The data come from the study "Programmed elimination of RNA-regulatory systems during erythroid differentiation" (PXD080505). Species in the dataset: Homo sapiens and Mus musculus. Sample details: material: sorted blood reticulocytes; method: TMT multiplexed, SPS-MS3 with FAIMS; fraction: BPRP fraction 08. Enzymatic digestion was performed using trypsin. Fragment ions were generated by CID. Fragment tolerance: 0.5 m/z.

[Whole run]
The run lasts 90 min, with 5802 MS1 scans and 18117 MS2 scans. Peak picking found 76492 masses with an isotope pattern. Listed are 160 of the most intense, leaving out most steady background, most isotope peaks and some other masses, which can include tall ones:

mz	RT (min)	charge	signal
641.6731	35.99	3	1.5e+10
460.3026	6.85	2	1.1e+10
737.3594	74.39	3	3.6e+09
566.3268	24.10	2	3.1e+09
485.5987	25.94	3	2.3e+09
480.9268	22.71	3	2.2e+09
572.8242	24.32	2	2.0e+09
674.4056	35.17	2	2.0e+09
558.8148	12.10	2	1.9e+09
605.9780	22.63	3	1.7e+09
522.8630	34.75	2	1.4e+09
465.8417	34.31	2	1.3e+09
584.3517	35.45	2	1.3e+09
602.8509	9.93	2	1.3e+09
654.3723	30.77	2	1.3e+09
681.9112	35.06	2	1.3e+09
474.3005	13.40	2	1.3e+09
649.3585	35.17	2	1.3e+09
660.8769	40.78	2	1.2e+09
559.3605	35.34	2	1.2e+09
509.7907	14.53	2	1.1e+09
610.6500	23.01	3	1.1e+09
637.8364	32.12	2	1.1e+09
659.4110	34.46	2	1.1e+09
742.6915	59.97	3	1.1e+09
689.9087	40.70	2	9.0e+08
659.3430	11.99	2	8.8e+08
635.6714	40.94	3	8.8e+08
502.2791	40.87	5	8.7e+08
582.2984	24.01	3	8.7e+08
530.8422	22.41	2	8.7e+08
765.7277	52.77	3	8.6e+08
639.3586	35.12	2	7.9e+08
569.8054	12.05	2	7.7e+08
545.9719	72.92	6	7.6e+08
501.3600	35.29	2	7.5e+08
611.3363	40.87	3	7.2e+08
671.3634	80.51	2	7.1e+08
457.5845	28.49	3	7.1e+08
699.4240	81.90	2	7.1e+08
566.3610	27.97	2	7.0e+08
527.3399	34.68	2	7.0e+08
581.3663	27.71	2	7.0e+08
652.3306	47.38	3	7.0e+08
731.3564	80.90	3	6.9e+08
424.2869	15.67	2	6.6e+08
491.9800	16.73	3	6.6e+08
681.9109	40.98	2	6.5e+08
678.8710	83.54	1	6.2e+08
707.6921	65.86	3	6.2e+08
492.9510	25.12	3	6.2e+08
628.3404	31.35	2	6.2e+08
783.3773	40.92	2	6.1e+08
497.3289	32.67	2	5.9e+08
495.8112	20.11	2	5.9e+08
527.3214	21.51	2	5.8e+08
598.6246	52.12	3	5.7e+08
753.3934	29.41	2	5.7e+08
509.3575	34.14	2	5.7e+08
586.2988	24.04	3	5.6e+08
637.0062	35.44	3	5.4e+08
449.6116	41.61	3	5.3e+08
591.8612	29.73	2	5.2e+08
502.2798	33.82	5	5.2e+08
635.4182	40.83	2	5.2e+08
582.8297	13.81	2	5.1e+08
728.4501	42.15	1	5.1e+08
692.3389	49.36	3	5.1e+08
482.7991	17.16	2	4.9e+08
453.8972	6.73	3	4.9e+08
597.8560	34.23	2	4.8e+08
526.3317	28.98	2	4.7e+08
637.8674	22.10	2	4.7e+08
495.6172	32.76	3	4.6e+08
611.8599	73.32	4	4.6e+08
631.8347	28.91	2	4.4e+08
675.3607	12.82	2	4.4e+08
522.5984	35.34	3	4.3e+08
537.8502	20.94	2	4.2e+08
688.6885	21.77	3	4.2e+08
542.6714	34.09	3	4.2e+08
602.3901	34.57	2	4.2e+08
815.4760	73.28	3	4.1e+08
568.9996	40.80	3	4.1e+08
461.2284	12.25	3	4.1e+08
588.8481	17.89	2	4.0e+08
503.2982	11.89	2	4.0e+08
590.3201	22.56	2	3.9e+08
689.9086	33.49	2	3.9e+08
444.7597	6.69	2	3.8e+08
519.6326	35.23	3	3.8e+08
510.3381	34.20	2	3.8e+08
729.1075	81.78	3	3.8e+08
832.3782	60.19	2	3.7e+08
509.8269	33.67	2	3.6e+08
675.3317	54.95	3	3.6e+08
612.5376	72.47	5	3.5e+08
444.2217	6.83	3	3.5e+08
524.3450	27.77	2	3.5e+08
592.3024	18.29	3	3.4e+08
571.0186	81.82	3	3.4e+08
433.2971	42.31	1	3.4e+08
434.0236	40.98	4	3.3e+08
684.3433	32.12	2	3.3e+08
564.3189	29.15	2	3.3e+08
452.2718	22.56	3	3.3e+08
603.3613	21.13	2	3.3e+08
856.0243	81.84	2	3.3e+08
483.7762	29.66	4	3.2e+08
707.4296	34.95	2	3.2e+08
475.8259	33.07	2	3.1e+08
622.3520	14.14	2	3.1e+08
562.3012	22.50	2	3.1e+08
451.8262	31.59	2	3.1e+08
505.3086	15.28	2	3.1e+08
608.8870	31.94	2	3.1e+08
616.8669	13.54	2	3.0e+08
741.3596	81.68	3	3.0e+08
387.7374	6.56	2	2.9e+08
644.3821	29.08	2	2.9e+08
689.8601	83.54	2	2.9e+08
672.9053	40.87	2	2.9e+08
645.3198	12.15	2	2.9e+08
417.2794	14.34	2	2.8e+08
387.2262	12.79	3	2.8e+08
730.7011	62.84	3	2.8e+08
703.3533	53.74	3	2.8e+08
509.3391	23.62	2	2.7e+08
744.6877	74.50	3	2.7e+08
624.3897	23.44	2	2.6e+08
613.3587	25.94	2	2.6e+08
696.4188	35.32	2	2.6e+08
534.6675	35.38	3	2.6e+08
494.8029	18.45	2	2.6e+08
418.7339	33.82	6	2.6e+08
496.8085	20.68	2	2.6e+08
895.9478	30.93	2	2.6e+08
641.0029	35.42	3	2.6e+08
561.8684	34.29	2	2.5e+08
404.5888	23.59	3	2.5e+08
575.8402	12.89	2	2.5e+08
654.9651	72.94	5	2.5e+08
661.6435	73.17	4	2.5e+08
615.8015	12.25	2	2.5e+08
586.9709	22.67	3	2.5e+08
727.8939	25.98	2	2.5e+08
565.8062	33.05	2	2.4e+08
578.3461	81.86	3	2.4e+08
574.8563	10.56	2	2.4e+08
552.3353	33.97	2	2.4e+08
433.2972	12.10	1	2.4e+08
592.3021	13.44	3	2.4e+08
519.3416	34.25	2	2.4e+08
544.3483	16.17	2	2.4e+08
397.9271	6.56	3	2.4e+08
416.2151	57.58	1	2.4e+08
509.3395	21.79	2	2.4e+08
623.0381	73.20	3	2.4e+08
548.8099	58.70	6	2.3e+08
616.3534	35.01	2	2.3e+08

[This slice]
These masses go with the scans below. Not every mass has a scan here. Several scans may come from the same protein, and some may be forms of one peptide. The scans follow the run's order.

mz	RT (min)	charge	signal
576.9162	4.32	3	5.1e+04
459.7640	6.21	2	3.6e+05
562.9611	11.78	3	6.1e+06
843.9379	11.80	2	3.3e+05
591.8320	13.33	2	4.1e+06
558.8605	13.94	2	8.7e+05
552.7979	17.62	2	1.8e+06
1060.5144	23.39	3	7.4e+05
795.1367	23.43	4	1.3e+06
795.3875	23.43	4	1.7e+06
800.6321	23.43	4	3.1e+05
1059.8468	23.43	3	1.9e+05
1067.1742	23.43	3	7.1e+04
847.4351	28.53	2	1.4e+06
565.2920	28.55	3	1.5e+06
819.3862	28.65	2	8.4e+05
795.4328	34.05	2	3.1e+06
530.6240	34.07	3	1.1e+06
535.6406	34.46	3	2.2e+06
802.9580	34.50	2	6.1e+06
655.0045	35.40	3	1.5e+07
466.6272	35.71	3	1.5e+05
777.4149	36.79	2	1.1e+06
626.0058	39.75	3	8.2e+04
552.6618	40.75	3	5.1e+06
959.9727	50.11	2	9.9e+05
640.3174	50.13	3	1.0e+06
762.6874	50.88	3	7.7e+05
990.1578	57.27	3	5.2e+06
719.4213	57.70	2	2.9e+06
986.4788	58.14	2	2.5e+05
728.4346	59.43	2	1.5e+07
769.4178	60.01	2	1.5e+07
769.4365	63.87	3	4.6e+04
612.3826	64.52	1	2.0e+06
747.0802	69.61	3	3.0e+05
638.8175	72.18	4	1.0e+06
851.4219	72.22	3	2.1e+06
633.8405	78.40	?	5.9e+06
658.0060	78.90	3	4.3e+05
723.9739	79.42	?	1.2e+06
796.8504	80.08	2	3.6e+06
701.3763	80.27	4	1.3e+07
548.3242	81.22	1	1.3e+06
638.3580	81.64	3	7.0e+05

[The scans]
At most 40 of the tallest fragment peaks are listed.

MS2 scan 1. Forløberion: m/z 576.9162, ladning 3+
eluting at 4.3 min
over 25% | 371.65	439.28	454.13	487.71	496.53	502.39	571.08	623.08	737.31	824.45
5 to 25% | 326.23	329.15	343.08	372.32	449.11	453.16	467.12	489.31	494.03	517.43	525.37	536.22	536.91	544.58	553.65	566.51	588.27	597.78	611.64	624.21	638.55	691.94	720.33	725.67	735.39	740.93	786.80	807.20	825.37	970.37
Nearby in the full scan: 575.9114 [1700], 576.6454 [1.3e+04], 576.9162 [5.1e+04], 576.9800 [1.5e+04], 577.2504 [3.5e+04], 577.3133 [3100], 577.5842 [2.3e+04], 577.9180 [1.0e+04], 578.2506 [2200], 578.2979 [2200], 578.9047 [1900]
Assigned peaks:
  343.08 b4²⁺
  371.65 b5²⁺
  449.11 y4
  453.16 b6²⁺
  454.13 b2
  487.71 b7-H2O²⁺
  494.03 y9²⁺
  496.53 b7²⁺
  525.37 b3
  536.22 y5
  553.65 b8²⁺
  571.08 precursor-H2O³⁺
  588.27 b9-H2O²⁺
  623.08 y6
  624.21 y6 isotope
  638.55 y12²⁺
  720.33 y7-NH3
  737.31 y7
  824.45 y8
  825.37 y8 isotope
  970.37 y9-NH3
Call: [+229.1629]-SHAC[+57.0215]GYSNSSGC[+57.0215]GR
Posterior probability: 99%
Protein: Filaggrin-2 (FLG2, Q5D862, Homo sapiens), a common contaminant

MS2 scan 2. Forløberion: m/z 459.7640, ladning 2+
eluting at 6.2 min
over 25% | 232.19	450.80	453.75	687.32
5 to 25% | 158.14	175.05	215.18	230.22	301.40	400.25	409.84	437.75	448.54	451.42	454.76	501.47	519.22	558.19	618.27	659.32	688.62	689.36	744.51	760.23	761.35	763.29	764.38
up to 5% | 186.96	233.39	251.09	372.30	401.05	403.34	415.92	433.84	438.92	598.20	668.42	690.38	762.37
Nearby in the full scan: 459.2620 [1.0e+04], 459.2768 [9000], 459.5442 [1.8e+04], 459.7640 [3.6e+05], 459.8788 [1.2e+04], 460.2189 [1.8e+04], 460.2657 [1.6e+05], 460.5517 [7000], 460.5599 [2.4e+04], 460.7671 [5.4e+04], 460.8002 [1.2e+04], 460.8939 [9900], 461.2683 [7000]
Assigned peaks:
  158.14 y1-NH3
  175.05 y1
  215.18 y2-NH3
  232.19 y2
  372.30 a2
  400.25 b2
  450.80 precursor-H2O²⁺
  501.47 b3
  519.22 y5
  558.19 b4
  618.27 y6
  659.32 a5
  687.32 b5
  744.51 b6
Call: [+229.1629]-AVTGEGR
Posterior probability: 98%
Protein: Testis-specific Y-encoded-like protein 1 (Tspyl1, O88852)

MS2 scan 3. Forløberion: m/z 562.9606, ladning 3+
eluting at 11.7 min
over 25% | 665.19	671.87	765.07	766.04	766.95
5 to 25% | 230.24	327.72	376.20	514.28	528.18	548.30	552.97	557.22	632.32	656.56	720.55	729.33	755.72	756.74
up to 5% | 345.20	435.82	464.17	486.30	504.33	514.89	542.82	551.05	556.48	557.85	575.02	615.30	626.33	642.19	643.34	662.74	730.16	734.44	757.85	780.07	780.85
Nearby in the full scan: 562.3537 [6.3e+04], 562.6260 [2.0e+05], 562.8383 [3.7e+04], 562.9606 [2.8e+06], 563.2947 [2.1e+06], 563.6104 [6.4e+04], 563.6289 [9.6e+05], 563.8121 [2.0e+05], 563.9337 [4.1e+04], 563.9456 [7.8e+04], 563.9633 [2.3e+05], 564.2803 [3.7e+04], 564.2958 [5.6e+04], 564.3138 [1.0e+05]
Assigned peaks:
  345.20 b1
  376.20 y1
  435.82 y5²⁺
  504.33 y2
  528.18 b8²⁺
  542.82 y7²⁺
  557.22 precursor-H2O³⁺
  615.30 y3-NH3
  632.32 y3
  656.56 b10²⁺
  671.87 y10²⁺
Call: [+229.1629]-DGNSLTSEQQK[+229.1629], carrying a sodium ion in place of a proton (+21.982 Da) at an undetermined site
Posterior probability: 90%
Protein: Lysophospholipid acyltransferase 5 (Lpcat3, Q91V01)

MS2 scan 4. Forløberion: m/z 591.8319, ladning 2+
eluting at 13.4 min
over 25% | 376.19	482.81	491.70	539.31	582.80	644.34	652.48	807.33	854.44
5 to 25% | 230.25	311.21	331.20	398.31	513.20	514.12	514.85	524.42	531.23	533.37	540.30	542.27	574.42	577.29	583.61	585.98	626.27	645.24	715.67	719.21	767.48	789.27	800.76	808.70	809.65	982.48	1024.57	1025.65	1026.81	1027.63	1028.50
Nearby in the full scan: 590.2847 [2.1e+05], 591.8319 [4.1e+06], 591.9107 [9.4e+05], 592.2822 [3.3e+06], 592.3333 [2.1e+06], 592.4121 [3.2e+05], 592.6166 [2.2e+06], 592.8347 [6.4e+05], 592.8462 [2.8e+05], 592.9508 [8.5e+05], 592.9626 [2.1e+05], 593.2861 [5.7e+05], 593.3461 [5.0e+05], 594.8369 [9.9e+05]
Assigned peaks:
  311.21 b3-H2O
  376.19 y1
  398.31 b4-H2O
  482.81 y6-H2O²⁺
  491.70 y6²⁺
  513.20 b5-H2O
  531.23 b5
  533.37 y7-H2O²⁺
  539.31 y2
  540.30 y2 isotope
  542.27 y7²⁺
  582.80 precursor-H2O²⁺
  626.27 b6-H2O
  644.34 b6
  645.24 b6 isotope
  652.48 y3
  767.48 y4
  789.27 b7-H2O
  807.33 b7
  854.44 y5
  982.48 y6
Call: VTQSDLYK[+229.1629]
Posterior probability: 99%
Protein: Tumor protein D54 (Tpd52l2, Q9CYZ2)

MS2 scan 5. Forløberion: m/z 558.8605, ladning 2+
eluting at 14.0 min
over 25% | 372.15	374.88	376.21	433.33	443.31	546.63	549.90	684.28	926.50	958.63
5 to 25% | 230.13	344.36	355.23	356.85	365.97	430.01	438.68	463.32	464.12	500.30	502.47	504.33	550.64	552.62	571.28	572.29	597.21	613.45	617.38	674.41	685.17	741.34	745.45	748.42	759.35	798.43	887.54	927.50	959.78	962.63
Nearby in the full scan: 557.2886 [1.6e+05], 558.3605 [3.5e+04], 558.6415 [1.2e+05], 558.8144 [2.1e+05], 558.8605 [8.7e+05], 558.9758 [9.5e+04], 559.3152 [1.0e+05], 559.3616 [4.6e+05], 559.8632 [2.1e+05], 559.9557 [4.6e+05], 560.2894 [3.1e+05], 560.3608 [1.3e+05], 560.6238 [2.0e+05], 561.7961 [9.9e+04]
Assigned peaks:
  344.36 a2
  372.15 b2
  376.21 y1
  433.33 y2
  500.30 b3
  546.63 y3
  549.90 precursor-H2O²⁺
  550.64 precursor-NH3²⁺
  571.28 b4
  617.38 y4
  684.28 b5
  685.17 b5 isotope
  741.34 b6
  745.45 y5
Call: [+229.1629]-AAQALGK[+229.1629]
Posterior probability: 98%
Protein: Selenocysteine lyase (Scly, Q9JLI6) (or a close relative)

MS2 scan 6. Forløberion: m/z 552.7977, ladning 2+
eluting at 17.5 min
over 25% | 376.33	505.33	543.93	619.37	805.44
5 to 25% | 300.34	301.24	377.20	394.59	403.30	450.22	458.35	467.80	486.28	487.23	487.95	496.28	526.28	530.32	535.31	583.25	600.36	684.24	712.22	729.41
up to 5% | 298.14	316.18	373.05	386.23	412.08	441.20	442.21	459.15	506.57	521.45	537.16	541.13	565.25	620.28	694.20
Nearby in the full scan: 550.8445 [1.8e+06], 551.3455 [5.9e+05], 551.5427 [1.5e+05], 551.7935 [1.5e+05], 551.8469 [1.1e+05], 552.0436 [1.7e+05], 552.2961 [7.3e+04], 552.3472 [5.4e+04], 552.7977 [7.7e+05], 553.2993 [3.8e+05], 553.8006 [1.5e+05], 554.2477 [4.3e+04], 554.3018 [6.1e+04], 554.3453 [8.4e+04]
Assigned peaks:
  300.34 b3
  376.33 y1
  377.20 y1 isotope
  403.30 y4²⁺
  467.80 y5²⁺
  486.28 b4
  487.23 b4 isotope
  496.28 y6²⁺
  505.33 y2
  543.93 precursor-H2O²⁺
  583.25 b5-NH3
  600.36 b5
  619.37 y3
  620.28 y3 isotope
  729.41 b6
  805.44 y4
Call: LGEWNEK[+229.1629]
Posterior probability: 99%
Protein: Tumor protein D54 (Tpd52l2, Q9CYZ2)

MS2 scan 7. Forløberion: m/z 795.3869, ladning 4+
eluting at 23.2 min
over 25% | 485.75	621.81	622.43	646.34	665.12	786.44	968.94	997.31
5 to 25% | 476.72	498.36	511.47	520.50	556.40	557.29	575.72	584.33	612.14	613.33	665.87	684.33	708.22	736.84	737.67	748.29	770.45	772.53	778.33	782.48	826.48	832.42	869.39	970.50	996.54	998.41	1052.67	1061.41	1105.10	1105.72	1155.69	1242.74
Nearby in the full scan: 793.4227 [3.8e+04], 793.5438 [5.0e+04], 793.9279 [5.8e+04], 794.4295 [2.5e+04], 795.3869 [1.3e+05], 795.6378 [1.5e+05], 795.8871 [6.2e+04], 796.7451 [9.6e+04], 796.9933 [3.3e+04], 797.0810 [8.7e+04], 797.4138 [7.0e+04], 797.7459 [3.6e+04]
Assigned peaks:
  498.36 y4-H2O
  556.40 b4
  621.81 b11²⁺
  646.34 y18³⁺
  665.12 y19³⁺
  684.33 b5
  736.84 y21³⁺
  748.29 y14²⁺
  770.45 y22³⁺
  782.48 y6
  832.42 y24³⁺
  869.39 y16²⁺ or b7
  970.50 b8
  997.31 y19²⁺
  1061.41 y20²⁺
  1242.74 b11
Call: [+229.1629]-LAAAQGQTSQGPTQDGGALETSPHEDEPR picked at isotope +1
Posterior probability: 85%
Protein: Elongation factor-like GTPase 1 (Efl1, Q8C0D5)

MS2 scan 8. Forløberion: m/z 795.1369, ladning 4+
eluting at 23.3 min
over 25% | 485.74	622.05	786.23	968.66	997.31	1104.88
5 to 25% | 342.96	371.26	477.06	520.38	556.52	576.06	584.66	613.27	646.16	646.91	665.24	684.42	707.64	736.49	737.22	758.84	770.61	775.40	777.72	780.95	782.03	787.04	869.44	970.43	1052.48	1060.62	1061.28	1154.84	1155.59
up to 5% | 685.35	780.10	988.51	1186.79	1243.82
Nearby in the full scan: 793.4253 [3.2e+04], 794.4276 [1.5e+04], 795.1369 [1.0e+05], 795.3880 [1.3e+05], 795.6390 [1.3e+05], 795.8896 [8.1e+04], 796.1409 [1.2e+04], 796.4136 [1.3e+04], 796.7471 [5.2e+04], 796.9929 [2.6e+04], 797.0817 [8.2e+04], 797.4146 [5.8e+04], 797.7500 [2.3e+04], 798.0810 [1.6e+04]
Assigned peaks:
  485.74 b8²⁺
  556.52 b4
  622.05 b11²⁺
  646.16 y18³⁺
  665.24 y19³⁺
  684.42 b5
  685.35 b5 isotope
  770.61 y22³⁺
  782.03 y6
  869.44 b7 or y16²⁺
  968.66 y18²⁺
  970.43 b8
  997.31 y19²⁺
  1061.28 y20²⁺
  1104.88 y21²⁺
  1154.84 y22²⁺
Call: [+229.1629]-LAAAQGQTSQGPTQDGGALETSPHEDEPR
Posterior probability: 90%
Protein: Elongation factor-like GTPase 1 (Efl1, Q8C0D5)

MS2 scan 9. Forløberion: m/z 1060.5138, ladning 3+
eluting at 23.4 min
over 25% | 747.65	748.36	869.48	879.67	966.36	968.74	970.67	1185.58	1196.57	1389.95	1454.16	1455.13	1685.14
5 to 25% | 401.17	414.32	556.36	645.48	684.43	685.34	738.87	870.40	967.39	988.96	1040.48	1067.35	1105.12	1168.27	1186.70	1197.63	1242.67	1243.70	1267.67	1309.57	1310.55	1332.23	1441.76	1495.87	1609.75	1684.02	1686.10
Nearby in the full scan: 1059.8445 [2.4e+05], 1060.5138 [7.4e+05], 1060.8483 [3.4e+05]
Assigned peaks:
  401.17 y3
  414.32 b2
  556.36 b4
  645.48 y5
  684.43 b5
  738.87 y14-H2O²⁺
  747.65 y14²⁺
  869.48 b7 or y16²⁺
  879.67 y7
  966.36 y8
  967.39 y8 isotope
  968.74 y18²⁺
  970.67 b8
  1040.48 b9-NH3
  1067.35 y9
  1185.58 b10
  1186.70 b10 isotope
  1196.57 y10
  1197.63 y10 isotope
  1242.67 b11
  1309.57 y11
  1454.16 b27²⁺
  1609.75 y15
  1684.02 b15
Call: [+229.1629]-LAAAQGQTSQGPTQDGGALETSPHEDEPR picked at isotope +2
Posterior probability: 55%
Alternative assignments: [+229.1629]-LAAAQGQTSQGPTQ[+0.9840]DGGALETSPHEDEPR picked at isotope +1 (20%); [+229.1629]-LAAAQGQTSQ[+0.9840]GPTQDGGALETSPHEDEPR picked at isotope +1 (15%)
Protein: Elongation factor-like GTPase 1 (Efl1, Q8C0D5)

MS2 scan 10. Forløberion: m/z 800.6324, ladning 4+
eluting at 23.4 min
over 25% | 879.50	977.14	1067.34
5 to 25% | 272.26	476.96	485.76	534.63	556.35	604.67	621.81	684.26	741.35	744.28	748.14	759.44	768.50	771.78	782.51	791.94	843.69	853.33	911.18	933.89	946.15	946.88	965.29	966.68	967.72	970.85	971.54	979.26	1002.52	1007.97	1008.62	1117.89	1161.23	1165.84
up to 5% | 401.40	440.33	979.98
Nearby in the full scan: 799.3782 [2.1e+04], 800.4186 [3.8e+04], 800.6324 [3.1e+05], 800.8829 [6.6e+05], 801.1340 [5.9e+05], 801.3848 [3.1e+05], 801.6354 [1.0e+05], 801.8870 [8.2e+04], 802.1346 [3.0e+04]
Compared with scan 8, this peptide measures about 21.98 Da heavier. The peaks in common include that scan's b4 and y6. Moved by the same mass, divided by the ion's charge: scan 8's y19²⁺ to 1007.97.
Assigned peaks:
  272.26 y2
  401.40 y3
  440.33 y7²⁺
  556.35 b4
  741.35 b6
  744.28 y21³⁺
  748.14 y14²⁺
  782.51 y6
  853.33 b15²⁺
  879.50 y7
  946.15 b18²⁺
  966.68 y8
  977.14 b27³⁺
  1002.52 b19²⁺
  1007.97 y19²⁺
  1067.34 b20²⁺ or y9
  1117.89 b21²⁺
  1161.23 b22²⁺
Call: [+229.1629]-LAAAQGQTSQGPTQDGGALETSPHEDEPR plus a sodium ion in place of a proton (+21.982 Da), site not determined
Posterior probability: 90%
Protein: Elongation factor-like GTPase 1 (Efl1, Q8C0D5)

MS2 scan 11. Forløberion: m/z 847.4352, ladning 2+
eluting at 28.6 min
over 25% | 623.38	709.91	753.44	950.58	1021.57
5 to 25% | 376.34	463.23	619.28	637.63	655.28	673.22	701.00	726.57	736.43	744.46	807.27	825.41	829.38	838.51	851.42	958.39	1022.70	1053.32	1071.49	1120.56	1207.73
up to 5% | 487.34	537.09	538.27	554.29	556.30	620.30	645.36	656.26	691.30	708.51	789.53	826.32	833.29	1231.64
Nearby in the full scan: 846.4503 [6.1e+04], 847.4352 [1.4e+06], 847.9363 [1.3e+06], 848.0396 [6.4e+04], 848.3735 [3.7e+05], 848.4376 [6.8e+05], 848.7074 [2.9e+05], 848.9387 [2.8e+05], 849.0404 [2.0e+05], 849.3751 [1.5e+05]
Assigned peaks:
  376.34 y1
  463.23 y2
  487.34 b5
  556.30 b6-H2O
  623.38 y3
  645.36 a7
  655.28 b7-H2O
  673.22 b7
  709.91 y11²⁺
  736.43 y4
  744.46 b8
  753.44 y12²⁺
  825.41 b9-H2O
  838.51 precursor-H2O²⁺
  851.42 y5
  950.58 y6
  958.39 b10
  1021.57 y7
  1022.70 y7 isotope
  1071.49 b11
  1120.56 y8
  1207.73 y9
  1231.64 b12
Call: TSSPNSVAVDIC[+57.0215]SK[+229.1629]
Posterior probability: 99%
Protein: HEAT repeat-containing protein 3 (Heatr3, Q8BQM4)

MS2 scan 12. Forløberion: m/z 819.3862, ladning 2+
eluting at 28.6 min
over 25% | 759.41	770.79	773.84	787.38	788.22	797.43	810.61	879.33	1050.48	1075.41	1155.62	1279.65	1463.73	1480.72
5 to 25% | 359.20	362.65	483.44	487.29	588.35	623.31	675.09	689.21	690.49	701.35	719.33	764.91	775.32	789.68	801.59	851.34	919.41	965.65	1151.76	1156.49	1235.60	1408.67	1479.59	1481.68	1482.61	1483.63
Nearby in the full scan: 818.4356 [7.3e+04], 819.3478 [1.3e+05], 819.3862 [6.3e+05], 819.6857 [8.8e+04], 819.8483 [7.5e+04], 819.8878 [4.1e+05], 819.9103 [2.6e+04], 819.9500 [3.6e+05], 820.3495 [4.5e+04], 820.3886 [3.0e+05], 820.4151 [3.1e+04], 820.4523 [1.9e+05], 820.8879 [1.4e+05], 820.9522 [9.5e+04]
Assigned peaks:
  359.20 b1
  487.29 b2
  588.35 b3
  701.35 b4-H2O
  719.33 b4
  759.41 y6
  810.61 precursor-H2O²⁺
  879.33 b5
  919.41 y7
  1050.48 y8
  1075.41 b7
  1235.60 b8
  1279.65 y10
  1463.73 b10
Call: [+229.1629]-EQTMC[+57.0215]PVC[+57.0215]LDR
Posterior probability: 99%
Protein: E3 ubiquitin-protein ligase MIB1 (Mib1, Q80SY4)

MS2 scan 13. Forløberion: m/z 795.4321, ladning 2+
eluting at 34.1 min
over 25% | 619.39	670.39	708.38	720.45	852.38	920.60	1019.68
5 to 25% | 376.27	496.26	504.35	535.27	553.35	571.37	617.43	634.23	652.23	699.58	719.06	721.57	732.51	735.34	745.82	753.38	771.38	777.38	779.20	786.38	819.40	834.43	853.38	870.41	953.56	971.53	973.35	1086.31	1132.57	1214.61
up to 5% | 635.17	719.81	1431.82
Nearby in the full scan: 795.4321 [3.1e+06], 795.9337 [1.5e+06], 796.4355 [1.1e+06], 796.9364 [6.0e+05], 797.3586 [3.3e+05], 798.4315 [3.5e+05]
Assigned peaks:
  376.27 y1
  504.35 y2
  553.35 b6-H2O
  571.37 b6
  619.39 y3
  652.23 b7-H2O
  670.39 b7
  699.58 y11-H2O²⁺
  708.38 y11²⁺
  720.45 y4
  721.57 y4 isotope
  753.38 b8-H2O
  771.38 b8
  786.38 precursor-H2O²⁺
  819.40 y5
  852.38 b9-H2O
  853.38 b9-H2O isotope
  870.41 b9
  920.60 y6
  953.56 b10-H2O
  971.53 b10
  1019.68 y7
  1132.57 y8
  1214.61 b12
Call: SSPADLVTVTDQK[+229.1629]
Posterior probability: 99%
Protein: Inositol monophosphatase 1 (Impa1, O55023)

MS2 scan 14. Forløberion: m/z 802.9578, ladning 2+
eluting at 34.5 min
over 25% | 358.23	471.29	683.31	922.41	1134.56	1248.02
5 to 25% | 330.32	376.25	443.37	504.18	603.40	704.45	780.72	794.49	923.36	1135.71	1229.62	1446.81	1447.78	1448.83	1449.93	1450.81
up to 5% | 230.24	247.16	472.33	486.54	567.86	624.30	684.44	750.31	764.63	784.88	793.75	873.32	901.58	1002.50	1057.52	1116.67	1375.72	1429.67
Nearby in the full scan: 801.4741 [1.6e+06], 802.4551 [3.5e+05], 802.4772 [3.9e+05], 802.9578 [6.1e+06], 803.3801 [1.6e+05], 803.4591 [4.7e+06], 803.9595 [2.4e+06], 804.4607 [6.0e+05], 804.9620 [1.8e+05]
Assigned peaks:
  330.32 a1
  358.23 b1
  376.25 y1
  443.37 a2
  471.29 b2
  472.33 b2 isotope
  504.18 y2
  567.86 y8²⁺
  603.40 y3
  624.30 y9²⁺
  683.31 b4
  684.44 b4 isotope
  704.45 y4
  901.58 b6
  922.41 y6
  923.36 y6 isotope
  1002.50 b7
  1116.67 y8-H2O
  1134.56 y8
  1135.71 y8 isotope
Call: [+229.1629]-QLPDSMTVQK[+229.1629]
Posterior probability: 99%
Protein: Tubulin-specific chaperone E (Tbce, Q8CIV8)

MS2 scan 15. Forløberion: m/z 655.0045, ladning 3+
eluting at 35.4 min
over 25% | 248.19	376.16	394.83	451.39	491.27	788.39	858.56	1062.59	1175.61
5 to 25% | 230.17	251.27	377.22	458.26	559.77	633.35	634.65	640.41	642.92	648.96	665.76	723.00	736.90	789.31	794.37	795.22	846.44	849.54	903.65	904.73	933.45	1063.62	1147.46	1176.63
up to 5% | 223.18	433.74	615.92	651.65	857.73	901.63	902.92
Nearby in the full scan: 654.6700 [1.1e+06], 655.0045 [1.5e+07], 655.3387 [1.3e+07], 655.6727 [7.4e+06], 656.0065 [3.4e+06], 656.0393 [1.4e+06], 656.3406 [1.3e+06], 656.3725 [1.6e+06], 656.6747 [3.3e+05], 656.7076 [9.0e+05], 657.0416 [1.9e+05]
Assigned peaks:
  376.16 y1
  377.22 y1 isotope
  394.83 y4²⁺
  451.39 y5²⁺
  458.26 b7-H2O²⁺
  491.27 y2
  559.77 y7²⁺ or y12³⁺
  615.92 y8²⁺
  633.35 y3-H2O
  648.96 precursor-H2O³⁺
  736.90 b11²⁺
  788.39 y4
  789.31 y4 isotope
  794.37 b12²⁺
  846.44 b6
  901.63 y5
  933.45 b7
  1062.59 b8
  1063.62 b8 isotope
  1175.61 b9
  1176.63 b9 isotope
Call: [+229.1629]-GTFSQ[-17.0265]LSELHC[+57.0215]DK[+229.1629]
Posterior probability: 60%
Protein: Hemoglobin subunit delta (HBD, P02042, Homo sapiens) (or a close relative), if the peptide is right

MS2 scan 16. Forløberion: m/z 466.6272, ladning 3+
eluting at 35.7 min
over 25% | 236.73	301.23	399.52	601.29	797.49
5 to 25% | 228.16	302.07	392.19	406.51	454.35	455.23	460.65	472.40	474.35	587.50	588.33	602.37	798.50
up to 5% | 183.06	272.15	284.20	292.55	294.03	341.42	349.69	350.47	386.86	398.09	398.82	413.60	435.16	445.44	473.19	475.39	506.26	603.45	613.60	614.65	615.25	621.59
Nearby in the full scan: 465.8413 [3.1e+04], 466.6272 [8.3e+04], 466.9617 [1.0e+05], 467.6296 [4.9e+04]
Assigned peaks:
  236.73 b2²⁺
  301.23 b3²⁺
  399.52 y7²⁺
  406.51 b5²⁺
  472.40 b2
  474.35 y4
  506.26 b7²⁺
  587.50 y5
  588.33 y5 isotope
  601.29 b3
  602.37 b3 isotope
  797.49 y7
  798.50 y7 isotope
Call: NK[+229.1629]EPILSVLR
Posterior probability: 99%
Protein: Methyltransferase-like 26 (Mettl26, Q9DCS2)

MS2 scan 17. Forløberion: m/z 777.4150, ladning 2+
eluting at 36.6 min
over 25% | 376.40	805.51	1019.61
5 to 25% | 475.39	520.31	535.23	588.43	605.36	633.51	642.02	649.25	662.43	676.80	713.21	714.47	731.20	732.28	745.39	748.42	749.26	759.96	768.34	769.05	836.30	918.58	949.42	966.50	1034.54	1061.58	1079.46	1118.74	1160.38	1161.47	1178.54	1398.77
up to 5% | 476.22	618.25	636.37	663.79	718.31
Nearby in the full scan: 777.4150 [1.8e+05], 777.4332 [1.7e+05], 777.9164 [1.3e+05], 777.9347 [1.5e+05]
Assigned peaks:
  376.40 y1
  475.39 y2
  476.22 y2 isotope
  535.23 b5
  588.43 y3
  618.25 b6-H2O
  633.51 y9²⁺
  636.37 b6
  676.80 y10²⁺
  732.28 b7-NH3
  748.42 y4
  749.26 b7
  768.34 precursor-H2O²⁺
  805.51 y5
  918.58 y6
  949.42 b9-NH3
  966.50 b9
  1019.61 y7
  1061.58 b10-H2O
  1079.46 b10
  1118.74 y8
  1161.47 b11-NH3
  1178.54 b11
Call: SNSM[+15.9949]VTLGC[+57.0215]LVK[+229.1629]
Posterior probability: 99%

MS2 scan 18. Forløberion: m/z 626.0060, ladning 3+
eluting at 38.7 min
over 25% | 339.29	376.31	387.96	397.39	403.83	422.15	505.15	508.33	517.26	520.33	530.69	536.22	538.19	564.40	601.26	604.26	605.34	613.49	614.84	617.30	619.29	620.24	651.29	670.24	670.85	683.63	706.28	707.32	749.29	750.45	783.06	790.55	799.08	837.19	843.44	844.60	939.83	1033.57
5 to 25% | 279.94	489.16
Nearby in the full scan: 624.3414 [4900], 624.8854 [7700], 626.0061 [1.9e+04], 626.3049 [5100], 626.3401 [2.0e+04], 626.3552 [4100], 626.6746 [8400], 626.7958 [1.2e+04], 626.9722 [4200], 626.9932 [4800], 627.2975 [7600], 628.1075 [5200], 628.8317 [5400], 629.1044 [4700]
Assigned peaks:
  376.31 y1
  422.15 b5²⁺
  517.26 y7²⁺
  520.33 b7²⁺
  536.22 y2
  613.49 b9²⁺
  620.24 precursor-H2O³⁺
  651.29 y3
  670.85 b10²⁺
  706.28 b4
  707.32 b4 isotope
  837.19 y5
  843.44 b5
  844.60 b5 isotope
  1033.57 y7
Call: [+229.1629]-SELFHPVSVDC[+57.0215]K[+229.1629]
Posterior probability: 99%
Protein: DNA-directed RNA polymerase II subunit GRINL1A (Polr2m, Q6P6I6)

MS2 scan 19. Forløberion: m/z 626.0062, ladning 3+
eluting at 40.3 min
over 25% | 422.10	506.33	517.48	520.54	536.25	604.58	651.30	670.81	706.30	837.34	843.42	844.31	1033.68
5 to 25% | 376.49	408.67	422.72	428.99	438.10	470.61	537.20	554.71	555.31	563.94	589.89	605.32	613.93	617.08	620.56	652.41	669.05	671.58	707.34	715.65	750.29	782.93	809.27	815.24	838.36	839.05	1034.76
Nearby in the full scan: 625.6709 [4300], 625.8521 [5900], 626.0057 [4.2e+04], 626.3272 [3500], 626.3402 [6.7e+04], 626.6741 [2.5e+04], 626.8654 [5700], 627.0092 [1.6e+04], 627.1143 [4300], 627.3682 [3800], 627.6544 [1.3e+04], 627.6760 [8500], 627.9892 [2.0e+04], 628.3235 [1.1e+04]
The same precursor as scan 18, but 2 min later. Shared peaks include scan 18's b4, b5, b5²⁺, b10²⁺, y2, y3, y5 and y7²⁺.
Assigned peaks:
  422.10 b5²⁺
  470.61 b6²⁺
  517.48 y7²⁺
  520.54 b7²⁺ or y11³⁺
  536.25 y2
  537.20 y2 isotope
  554.71 b8-H2O²⁺
  563.94 b8²⁺
  651.30 y3
  652.41 y3 isotope
  670.81 b10²⁺
  706.30 b4
  707.34 b4 isotope
  715.65 y10²⁺
  750.29 y4
  837.34 y5
  838.36 y5 isotope
  843.42 b5
  844.31 b5 isotope
Call: [+229.1629]-SELFHPVSVDC[+57.0215]K[+229.1629]
Posterior probability: 99%
Protein: DNA-directed RNA polymerase II subunit GRINL1A (Polr2m, Q6P6I6)

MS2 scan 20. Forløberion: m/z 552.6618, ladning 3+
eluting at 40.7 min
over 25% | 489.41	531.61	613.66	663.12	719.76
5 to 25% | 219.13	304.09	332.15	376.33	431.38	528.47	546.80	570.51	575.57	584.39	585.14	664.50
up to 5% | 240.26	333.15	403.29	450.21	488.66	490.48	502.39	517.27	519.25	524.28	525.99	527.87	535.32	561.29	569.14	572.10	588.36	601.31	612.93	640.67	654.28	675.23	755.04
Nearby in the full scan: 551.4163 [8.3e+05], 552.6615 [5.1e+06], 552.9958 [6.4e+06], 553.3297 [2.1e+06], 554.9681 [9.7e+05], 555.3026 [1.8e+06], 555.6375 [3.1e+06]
Assigned peaks:
  219.13 b2
  332.15 b3
  376.33 y1
  431.38 b4
  489.41 y2
  490.48 y2 isotope
  528.47 y8²⁺
  570.51 y3-H2O
  575.57 b12-H2O²⁺
  584.39 b12²⁺
  588.36 y3
  601.31 b6
  613.66 y10²⁺
  663.12 y11²⁺
  719.76 y12²⁺
  755.04 y13²⁺
Call: M[+15.9949]ALVGLGVSHSVLK[+229.1629]
Posterior probability: 99%
Protein: Cytochrome b-c1 complex subunit 2, mitochondrial (Uqcrc2, Q9DB77)

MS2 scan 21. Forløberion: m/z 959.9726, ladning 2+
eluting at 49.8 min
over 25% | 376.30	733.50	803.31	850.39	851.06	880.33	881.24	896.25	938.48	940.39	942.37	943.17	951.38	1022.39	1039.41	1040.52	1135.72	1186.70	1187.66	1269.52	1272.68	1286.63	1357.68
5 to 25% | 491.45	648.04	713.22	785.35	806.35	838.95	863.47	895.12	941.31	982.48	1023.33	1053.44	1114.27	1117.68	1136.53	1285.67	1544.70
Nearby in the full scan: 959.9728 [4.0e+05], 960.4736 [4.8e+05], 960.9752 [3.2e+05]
Assigned peaks:
  376.30 y1
  733.50 b7
  863.47 b8-NH3
  880.33 b8
  951.38 precursor-H2O²⁺
  982.48 y6
  1039.41 y7
  1186.70 y8
  1269.52 b12-NH3
  1285.67 y9
  1286.63 b12
Call: YDGQVAVFGSDFQEK[+229.1629]
Posterior probability: 99%
Protein: Ubiquitin-like modifier-activating enzyme 1 (Uba1, Q02053)

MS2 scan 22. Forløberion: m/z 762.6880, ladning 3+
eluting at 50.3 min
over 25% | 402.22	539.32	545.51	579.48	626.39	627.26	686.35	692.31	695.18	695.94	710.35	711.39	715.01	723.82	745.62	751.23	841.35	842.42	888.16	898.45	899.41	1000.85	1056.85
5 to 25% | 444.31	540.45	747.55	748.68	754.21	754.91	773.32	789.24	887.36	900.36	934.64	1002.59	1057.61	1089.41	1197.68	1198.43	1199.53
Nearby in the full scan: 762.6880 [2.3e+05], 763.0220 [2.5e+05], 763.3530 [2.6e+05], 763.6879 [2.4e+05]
Assigned peaks:
  402.22 y3
  444.31 y7²⁺
  539.32 y4
  545.51 y9²⁺
  626.39 y5
  695.18 y12²⁺
  710.35 b4
  723.82 y13²⁺
  773.32 y6
  789.24 y14²⁺
  841.35 b5
  887.36 y7
  898.45 b6
  1002.59 y8
  1056.85 b17²⁺
  1089.41 y9
  1197.68 b9
Call: [+229.1629]-TFTMMGPSDSDNFSHNLR
Posterior probability: 99%
Protein: Kinesin-like protein KIF15 (Kif15, Q6P9L6)

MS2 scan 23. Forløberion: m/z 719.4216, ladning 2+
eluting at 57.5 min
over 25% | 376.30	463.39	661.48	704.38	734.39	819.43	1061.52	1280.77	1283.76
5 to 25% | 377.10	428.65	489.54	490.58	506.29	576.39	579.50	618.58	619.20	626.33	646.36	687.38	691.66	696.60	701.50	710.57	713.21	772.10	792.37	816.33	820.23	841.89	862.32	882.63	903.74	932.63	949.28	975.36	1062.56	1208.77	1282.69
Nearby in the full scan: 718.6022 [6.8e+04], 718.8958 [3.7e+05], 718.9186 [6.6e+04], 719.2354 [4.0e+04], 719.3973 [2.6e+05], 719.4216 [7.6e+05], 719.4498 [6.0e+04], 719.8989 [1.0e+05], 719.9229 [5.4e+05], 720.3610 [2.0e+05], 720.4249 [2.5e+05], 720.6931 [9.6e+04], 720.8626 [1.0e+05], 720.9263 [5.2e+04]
Assigned peaks:
  376.30 y1
  463.39 y2
  506.29 b2
  576.39 y3
  619.20 b3
  687.38 y4-NH3
  704.38 y4
  710.57 precursor-H2O²⁺
  734.39 b4
  819.43 y5
  862.32 b5
  932.63 y6
  975.36 b6
  1061.52 y7
Call: [+229.1629]-FEIDQLSK[+229.1629]
Posterior probability: 99%
Protein: Kinesin-like protein KIF15 (Kif15, Q6P9L6)

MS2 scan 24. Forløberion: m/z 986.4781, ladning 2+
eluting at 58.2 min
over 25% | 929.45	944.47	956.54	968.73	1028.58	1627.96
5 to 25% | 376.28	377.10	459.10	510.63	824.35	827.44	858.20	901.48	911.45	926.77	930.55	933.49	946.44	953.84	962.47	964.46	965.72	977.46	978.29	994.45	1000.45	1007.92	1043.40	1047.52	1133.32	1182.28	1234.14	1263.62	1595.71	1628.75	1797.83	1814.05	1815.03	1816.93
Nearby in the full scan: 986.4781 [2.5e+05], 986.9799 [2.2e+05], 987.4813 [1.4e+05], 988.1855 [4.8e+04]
Assigned peaks:
  377.10 y3
  459.10 b2
  901.48 a6
  911.45 b6-H2O
  929.45 b6
  930.55 b6 isotope
  944.47 y8
  977.46 precursor-H2O²⁺
  1000.45 a7
  1028.58 b7
  1043.40 y9
  1263.62 y11
  1595.71 b12
  1627.96 y14
  1797.83 b14
Call: [+229.1629]-DNSYGYVPLLEDSDR
Posterior probability: 99%
Protein: TRAF family member-associated NF-kappa-B activator (Tank, P70347)

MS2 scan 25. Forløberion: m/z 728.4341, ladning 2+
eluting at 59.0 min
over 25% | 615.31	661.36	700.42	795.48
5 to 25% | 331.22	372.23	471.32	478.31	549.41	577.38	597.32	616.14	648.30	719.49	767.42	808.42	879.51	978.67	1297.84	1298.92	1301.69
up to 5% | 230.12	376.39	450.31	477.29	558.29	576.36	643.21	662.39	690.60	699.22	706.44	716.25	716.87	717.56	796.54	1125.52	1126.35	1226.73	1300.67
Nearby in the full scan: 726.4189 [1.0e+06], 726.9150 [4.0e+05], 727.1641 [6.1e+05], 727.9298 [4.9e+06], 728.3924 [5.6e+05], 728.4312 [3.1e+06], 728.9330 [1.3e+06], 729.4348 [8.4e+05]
Assigned peaks:
  331.22 b1
  376.39 y1
  450.31 a2
  477.29 y2
  478.31 b2
  549.41 a3
  577.38 b3
  648.30 b4
  661.36 y4
  662.39 y4 isotope
  719.49 precursor-H2O²⁺
  767.42 a5
  795.48 b5
  796.54 b5 isotope
  808.42 y5
  879.51 y6
  978.67 y7
  1125.52 y8
Call: [+229.1629]-TFVAFPSTK[+229.1629]
Posterior probability: 99%
Protein: Globin d2 (Hbq1a, Q8BYM1)

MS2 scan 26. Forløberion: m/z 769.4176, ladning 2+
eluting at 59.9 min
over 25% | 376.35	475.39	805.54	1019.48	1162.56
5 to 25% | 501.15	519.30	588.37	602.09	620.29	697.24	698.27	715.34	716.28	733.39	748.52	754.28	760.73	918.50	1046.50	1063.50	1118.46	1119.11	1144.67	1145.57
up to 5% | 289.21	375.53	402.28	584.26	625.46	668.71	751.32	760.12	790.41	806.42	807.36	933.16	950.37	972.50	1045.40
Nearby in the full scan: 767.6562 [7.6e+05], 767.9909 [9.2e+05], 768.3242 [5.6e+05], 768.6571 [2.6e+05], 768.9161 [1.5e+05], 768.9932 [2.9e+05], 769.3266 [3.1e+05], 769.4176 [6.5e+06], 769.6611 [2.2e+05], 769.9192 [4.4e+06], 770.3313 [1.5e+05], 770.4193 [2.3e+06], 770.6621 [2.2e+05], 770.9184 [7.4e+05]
Compared with scan 17, the neutral mass is about 15.99 Da lighter. Recurring here: scan 17's y1, y2, y3, y4, y5, y6 and y7. Moved by the same mass: scan 17's b5 to 519.30, b6 to 620.29, b7 to 733.39, b9 to 950.37, b10 to 1063.50.
Assigned peaks:
  289.21 b3
  376.35 y1
  402.28 b4-H2O
  475.39 y2
  501.15 b5-H2O
  519.30 b5
  588.37 y3
  620.29 b6
  625.46 y9²⁺
  715.34 b7-H2O
  716.28 b7-H2O isotope
  733.39 b7
  748.52 y4
  760.73 precursor-H2O²⁺
  790.41 b8
  805.54 y5
  806.42 y5 isotope
  918.50 y6
  950.37 b9
  1019.48 y7
  1045.40 b10-H2O
  1046.50 b10-NH3
  1063.50 b10
  1144.67 b11-H2O
  1162.56 b11
Call: SNSMVTLGC[+57.0215]LVK[+229.1629]
Posterior probability: 99%

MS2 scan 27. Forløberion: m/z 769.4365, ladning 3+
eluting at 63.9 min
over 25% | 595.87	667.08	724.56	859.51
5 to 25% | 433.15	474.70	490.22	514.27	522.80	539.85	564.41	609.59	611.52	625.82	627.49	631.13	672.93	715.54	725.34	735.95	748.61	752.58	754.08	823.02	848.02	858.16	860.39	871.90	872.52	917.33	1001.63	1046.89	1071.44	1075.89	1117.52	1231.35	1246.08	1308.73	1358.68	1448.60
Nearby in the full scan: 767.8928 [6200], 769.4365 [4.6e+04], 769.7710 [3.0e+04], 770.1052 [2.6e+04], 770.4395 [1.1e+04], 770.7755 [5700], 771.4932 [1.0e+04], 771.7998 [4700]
Assigned peaks:
  564.41 y3
  595.87 b9²⁺
  609.59 b4-H2O
  627.49 b4
  667.08 b11²⁺
  715.54 b12-H2O²⁺
  724.56 b5 or b12²⁺
  748.61 y12²⁺
  859.51 y6
  860.39 y6 isotope
  871.90 b15²⁺
  1358.68 y11
Call: [+229.1629]-LVANPSHLEAADPVVMGK[+229.1629]
Posterior probability: 99%
Protein: 2-oxoglutarate dehydrogenase complex component E1 (Ogdh, Q60597)

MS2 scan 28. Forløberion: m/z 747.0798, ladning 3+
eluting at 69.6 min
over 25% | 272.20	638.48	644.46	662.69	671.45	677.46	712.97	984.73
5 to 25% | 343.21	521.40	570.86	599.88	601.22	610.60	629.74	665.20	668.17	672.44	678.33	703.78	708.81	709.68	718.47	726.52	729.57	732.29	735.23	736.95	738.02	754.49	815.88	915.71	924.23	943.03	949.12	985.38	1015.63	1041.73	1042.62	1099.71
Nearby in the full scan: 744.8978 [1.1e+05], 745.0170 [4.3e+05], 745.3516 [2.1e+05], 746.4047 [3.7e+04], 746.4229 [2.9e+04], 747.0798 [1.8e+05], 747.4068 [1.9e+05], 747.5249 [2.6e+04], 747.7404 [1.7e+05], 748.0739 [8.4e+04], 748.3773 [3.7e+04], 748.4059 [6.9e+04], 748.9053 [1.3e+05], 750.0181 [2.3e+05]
Assigned peaks:
  272.20 y2
  343.21 y3
  570.86 b9²⁺
  712.97 b12²⁺
  754.49 b5
  949.12 b16²⁺
  984.73 b17²⁺
  1041.73 b8
  1042.62 y9
  1099.71 y10
Call: [+229.1629]-AQVLLSEAVGQVQSQEAPR
Posterior probability: 90%
Protein: Separin (Espl1, P60330)

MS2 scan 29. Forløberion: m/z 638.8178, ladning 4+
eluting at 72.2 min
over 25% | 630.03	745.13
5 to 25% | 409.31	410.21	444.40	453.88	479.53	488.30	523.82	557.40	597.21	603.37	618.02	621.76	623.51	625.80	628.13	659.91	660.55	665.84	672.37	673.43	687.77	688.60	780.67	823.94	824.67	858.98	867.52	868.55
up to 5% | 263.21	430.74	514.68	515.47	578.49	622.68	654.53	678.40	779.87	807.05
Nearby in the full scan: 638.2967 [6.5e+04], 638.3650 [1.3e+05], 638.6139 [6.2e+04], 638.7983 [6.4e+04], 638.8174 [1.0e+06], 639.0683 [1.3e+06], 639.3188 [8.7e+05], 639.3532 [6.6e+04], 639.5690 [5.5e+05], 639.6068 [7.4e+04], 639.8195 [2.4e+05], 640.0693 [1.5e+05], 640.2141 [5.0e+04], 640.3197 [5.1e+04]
Assigned peaks:
  409.31 y3
  444.40 b2
  557.40 b3
  597.21 y5
  654.53 b4-H2O
  672.37 b4
  745.13 y13²⁺
  780.67 y14²⁺
  807.05 b13²⁺
  823.94 y15²⁺
  867.52 y16²⁺
Call: [+229.1629]-TIIDM[+15.9949]SSANGVDYVIMGMPHR
Posterior probability: 99%
Protein: 2-oxoglutarate dehydrogenase complex component E1 (Ogdh, Q60597)

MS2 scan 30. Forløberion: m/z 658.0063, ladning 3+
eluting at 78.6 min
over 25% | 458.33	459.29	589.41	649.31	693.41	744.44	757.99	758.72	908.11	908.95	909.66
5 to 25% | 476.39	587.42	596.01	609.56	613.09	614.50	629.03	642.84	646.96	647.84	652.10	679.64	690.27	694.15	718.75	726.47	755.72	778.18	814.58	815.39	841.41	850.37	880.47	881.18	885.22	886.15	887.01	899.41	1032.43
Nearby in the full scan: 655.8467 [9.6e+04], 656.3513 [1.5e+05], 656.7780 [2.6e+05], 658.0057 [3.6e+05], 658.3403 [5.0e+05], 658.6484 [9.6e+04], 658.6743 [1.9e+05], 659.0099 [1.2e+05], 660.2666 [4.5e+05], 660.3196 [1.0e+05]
Assigned peaks:
  458.33 y4
  459.29 y4 isotope
  476.39 b2
  587.42 y5
  589.41 b3
  652.10 precursor-H2O³⁺
  693.41 b10²⁺
  757.99 b11²⁺
  814.58 y14²⁺
  850.37 b13²⁺
  880.47 y8 or b5
Call: [+229.1629]-DMLYQVLAAEEPSVR with a sodium ion in place of a proton (+21.982 Da); the site is not settled
Posterior probability: 40%
Protein: Sepiapterin reductase (Spr, Q64105), if the peptide is right

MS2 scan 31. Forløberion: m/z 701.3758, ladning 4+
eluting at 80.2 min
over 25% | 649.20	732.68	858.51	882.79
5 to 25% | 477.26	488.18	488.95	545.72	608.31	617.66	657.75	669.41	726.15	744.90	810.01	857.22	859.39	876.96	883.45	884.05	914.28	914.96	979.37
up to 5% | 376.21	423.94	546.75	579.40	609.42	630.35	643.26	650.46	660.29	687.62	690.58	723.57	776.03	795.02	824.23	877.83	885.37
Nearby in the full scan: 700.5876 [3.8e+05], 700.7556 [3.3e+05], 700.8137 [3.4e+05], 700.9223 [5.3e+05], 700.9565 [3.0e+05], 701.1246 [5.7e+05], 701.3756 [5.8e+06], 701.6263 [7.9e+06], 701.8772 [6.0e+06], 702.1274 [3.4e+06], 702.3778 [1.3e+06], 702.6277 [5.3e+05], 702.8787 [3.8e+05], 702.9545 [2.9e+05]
Assigned peaks:
  477.26 y2
  488.18 y6²⁺
  545.72 y7²⁺
  608.31 y3
  609.42 y3 isotope
  630.35 b4
  649.20 y12³⁺
  657.75 b8²⁺
  744.90 y10²⁺
  857.22 b11²⁺
  858.51 b6
  859.39 b6 isotope
Call: [+229.1629]-SSILLDVK[+229.1629]PWDDETDMTK[+229.1629], carrying a sodium ion in place of a proton (+21.982 Da) at an undetermined site
Posterior probability: 90%
Protein: Elongation factor 1-beta (Eef1b, O70251)

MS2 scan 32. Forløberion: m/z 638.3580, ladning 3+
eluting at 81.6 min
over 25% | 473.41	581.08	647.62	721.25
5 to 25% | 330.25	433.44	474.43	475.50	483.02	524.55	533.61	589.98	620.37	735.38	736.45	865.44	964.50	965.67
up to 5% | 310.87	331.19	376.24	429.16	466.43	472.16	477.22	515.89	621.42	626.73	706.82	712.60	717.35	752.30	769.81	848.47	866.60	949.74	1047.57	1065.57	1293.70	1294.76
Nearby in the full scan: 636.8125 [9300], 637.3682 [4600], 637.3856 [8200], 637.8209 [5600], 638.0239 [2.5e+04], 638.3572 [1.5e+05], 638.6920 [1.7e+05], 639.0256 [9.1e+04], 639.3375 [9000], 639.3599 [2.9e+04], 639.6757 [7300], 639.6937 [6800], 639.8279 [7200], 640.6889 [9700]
Assigned peaks:
  310.87 y3²⁺
  376.24 y1
  433.44 b6²⁺
  466.43 y6-H2O²⁺
  473.41 y2
  474.43 y2 isotope
  483.02 b7²⁺
  524.55 b8-H2O²⁺ or y7²⁺
  533.61 b8²⁺
  581.08 b9-H2O²⁺ or y8²⁺
  589.98 b9²⁺
  620.37 y3
  621.42 y3 isotope
  647.62 b10²⁺
  717.35 y4-H2O
  721.25 b11²⁺
  735.38 y4
  736.45 y4 isotope
  752.30 b5
  848.47 y5
  865.44 b6
  866.60 b6 isotope
  949.74 y6
  964.50 b7
  965.67 b7 isotope
  1047.57 b8-H2O
  1065.57 b8
  1293.70 b10
  1294.76 b10 isotope
Call: [+229.1629]-M[+15.9949]GFGNLVTLDFPK[+229.1629]
Posterior probability: 99%
Protein: Serine/threonine-protein kinase TAO3 (Taok3, Q8BYC6)

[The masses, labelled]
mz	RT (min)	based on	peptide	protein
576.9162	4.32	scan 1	[+229.1629]-SHAC[+57.0215]GYSNSSGC[+57.0215]GR	FLG2 of Homo sapiens, a contaminant
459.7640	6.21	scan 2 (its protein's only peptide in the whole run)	[+229.1629]-AVTGEGR	Tspyl1 (rests on one peptide)
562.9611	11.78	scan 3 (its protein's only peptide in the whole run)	[+229.1629]-DGNSLTSEQQK[+229.1629] with a sodium ion in place of a proton (+21.982 Da); the site is not settled	Lpcat3 (rests on one peptide)
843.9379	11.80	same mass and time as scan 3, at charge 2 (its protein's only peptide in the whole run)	[+229.1629]-DGNSLTSEQQK[+229.1629] with a sodium ion in place of a proton (+21.982 Da) (unlocalised)	Lpcat3 (rests on one peptide)
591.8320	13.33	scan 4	VTQSDLYK[+229.1629]	Tpd52l2
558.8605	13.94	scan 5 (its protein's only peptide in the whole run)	[+229.1629]-AAQALGK[+229.1629]	Scly (or a close relative) (rests on one peptide)
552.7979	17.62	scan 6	LGEWNEK[+229.1629]	Tpd52l2
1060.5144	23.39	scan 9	[+229.1629]-LAAAQGQTSQGPTQDGGALETSPHEDEPR picked at isotope +2 (uncertain)	Efl1
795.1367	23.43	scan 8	[+229.1629]-LAAAQGQTSQGPTQDGGALETSPHEDEPR	Efl1
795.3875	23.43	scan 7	[+229.1629]-LAAAQGQTSQGPTQDGGALETSPHEDEPR picked at isotope +1	Efl1
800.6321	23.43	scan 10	[+229.1629]-LAAAQGQTSQGPTQDGGALETSPHEDEPR + a sodium ion in place of a proton (+21.982 Da) (site open)	Efl1
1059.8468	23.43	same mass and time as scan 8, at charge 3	[+229.1629]-LAAAQGQTSQGPTQDGGALETSPHEDEPR	Efl1
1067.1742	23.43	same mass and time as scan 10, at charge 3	[+229.1629]-LAAAQGQTSQGPTQDGGALETSPHEDEPR with a sodium ion in place of a proton (+21.982 Da); the site is not settled	Efl1
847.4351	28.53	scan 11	TSSPNSVAVDIC[+57.0215]SK[+229.1629]	Heatr3
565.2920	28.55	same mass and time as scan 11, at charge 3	TSSPNSVAVDIC[+57.0215]SK[+229.1629]	Heatr3
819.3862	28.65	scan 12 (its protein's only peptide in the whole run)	[+229.1629]-EQTMC[+57.0215]PVC[+57.0215]LDR	Mib1 (rests on one peptide)
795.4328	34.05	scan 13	SSPADLVTVTDQK[+229.1629]	Impa1
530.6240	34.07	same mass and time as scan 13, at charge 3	SSPADLVTVTDQK[+229.1629]	Impa1
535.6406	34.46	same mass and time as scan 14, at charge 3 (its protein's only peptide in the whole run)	[+229.1629]-QLPDSMTVQK[+229.1629]	Tbce (rests on one peptide)
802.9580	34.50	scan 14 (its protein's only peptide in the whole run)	[+229.1629]-QLPDSMTVQK[+229.1629]	Tbce (rests on one peptide)
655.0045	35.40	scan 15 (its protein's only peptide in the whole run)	[+229.1629]-GTFSQ[-17.0265]LSELHC[+57.0215]DK[+229.1629] (uncertain)	HBD (or a close relative), if the peptide is right (rests on one peptide)
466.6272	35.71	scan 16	NK[+229.1629]EPILSVLR	Mettl26
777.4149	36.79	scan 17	SNSM[+15.9949]VTLGC[+57.0215]LVK[+229.1629]	-
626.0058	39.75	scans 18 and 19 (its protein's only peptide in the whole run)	[+229.1629]-SELFHPVSVDC[+57.0215]K[+229.1629]	Polr2m (rests on one peptide)
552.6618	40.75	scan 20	M[+15.9949]ALVGLGVSHSVLK[+229.1629]	Uqcrc2
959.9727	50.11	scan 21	YDGQVAVFGSDFQEK[+229.1629]	Uba1
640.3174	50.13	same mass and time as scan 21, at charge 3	YDGQVAVFGSDFQEK[+229.1629]	Uba1
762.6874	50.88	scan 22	[+229.1629]-TFTMMGPSDSDNFSHNLR	Kif15
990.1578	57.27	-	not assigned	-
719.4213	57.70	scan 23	[+229.1629]-FEIDQLSK[+229.1629]	Kif15
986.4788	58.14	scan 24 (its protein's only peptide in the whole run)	[+229.1629]-DNSYGYVPLLEDSDR	Tank (rests on one peptide)
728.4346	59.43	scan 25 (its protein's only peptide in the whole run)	[+229.1629]-TFVAFPSTK[+229.1629]	Hbq1a (rests on one peptide)
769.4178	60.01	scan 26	SNSMVTLGC[+57.0215]LVK[+229.1629]	-
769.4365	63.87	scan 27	[+229.1629]-LVANPSHLEAADPVVMGK[+229.1629]	Ogdh
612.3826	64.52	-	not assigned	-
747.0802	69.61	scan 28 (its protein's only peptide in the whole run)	[+229.1629]-AQVLLSEAVGQVQSQEAPR	Espl1 (rests on one peptide)
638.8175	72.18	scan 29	[+229.1629]-TIIDM[+15.9949]SSANGVDYVIMGMPHR	Ogdh
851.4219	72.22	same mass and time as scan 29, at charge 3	[+229.1629]-TIIDM[+15.9949]SSANGVDYVIMGMPHR	Ogdh
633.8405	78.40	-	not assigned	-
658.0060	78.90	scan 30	[+229.1629]-DMLYQVLAAEEPSVR and a sodium ion in place of a proton (+21.982 Da), position not fixed by the fragments (only a guess)	Spr, if the peptide is right
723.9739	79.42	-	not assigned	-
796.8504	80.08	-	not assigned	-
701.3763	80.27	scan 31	[+229.1629]-SSILLDVK[+229.1629]PWDDETDMTK[+229.1629] with a sodium ion in place of a proton (+21.982 Da); the site is not settled	Eef1b
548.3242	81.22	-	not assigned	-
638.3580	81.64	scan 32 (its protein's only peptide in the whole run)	[+229.1629]-M[+15.9949]GFGNLVTLDFPK[+229.1629]	Taok3 (rests on one peptide)

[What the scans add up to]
- Scans 4 and 6: 2 peptides of Tumor protein D54 (Tpd52l2, Q9CYZ2). These scans cover residues 113-127 of its 220 residues.
- Scans 22 and 23: 2 peptides of Kinesin-like protein KIF15 (Kif15, Q6P9L6). These scans cover residues 116-133 and 876-883 of its 1387 residues.
- Scans 27 and 29: 2 peptides of 2-oxoglutarate dehydrogenase complex component E1 (Ogdh, Q60597). These scans cover residues 292-312 and 370-387 of its 1023 residues.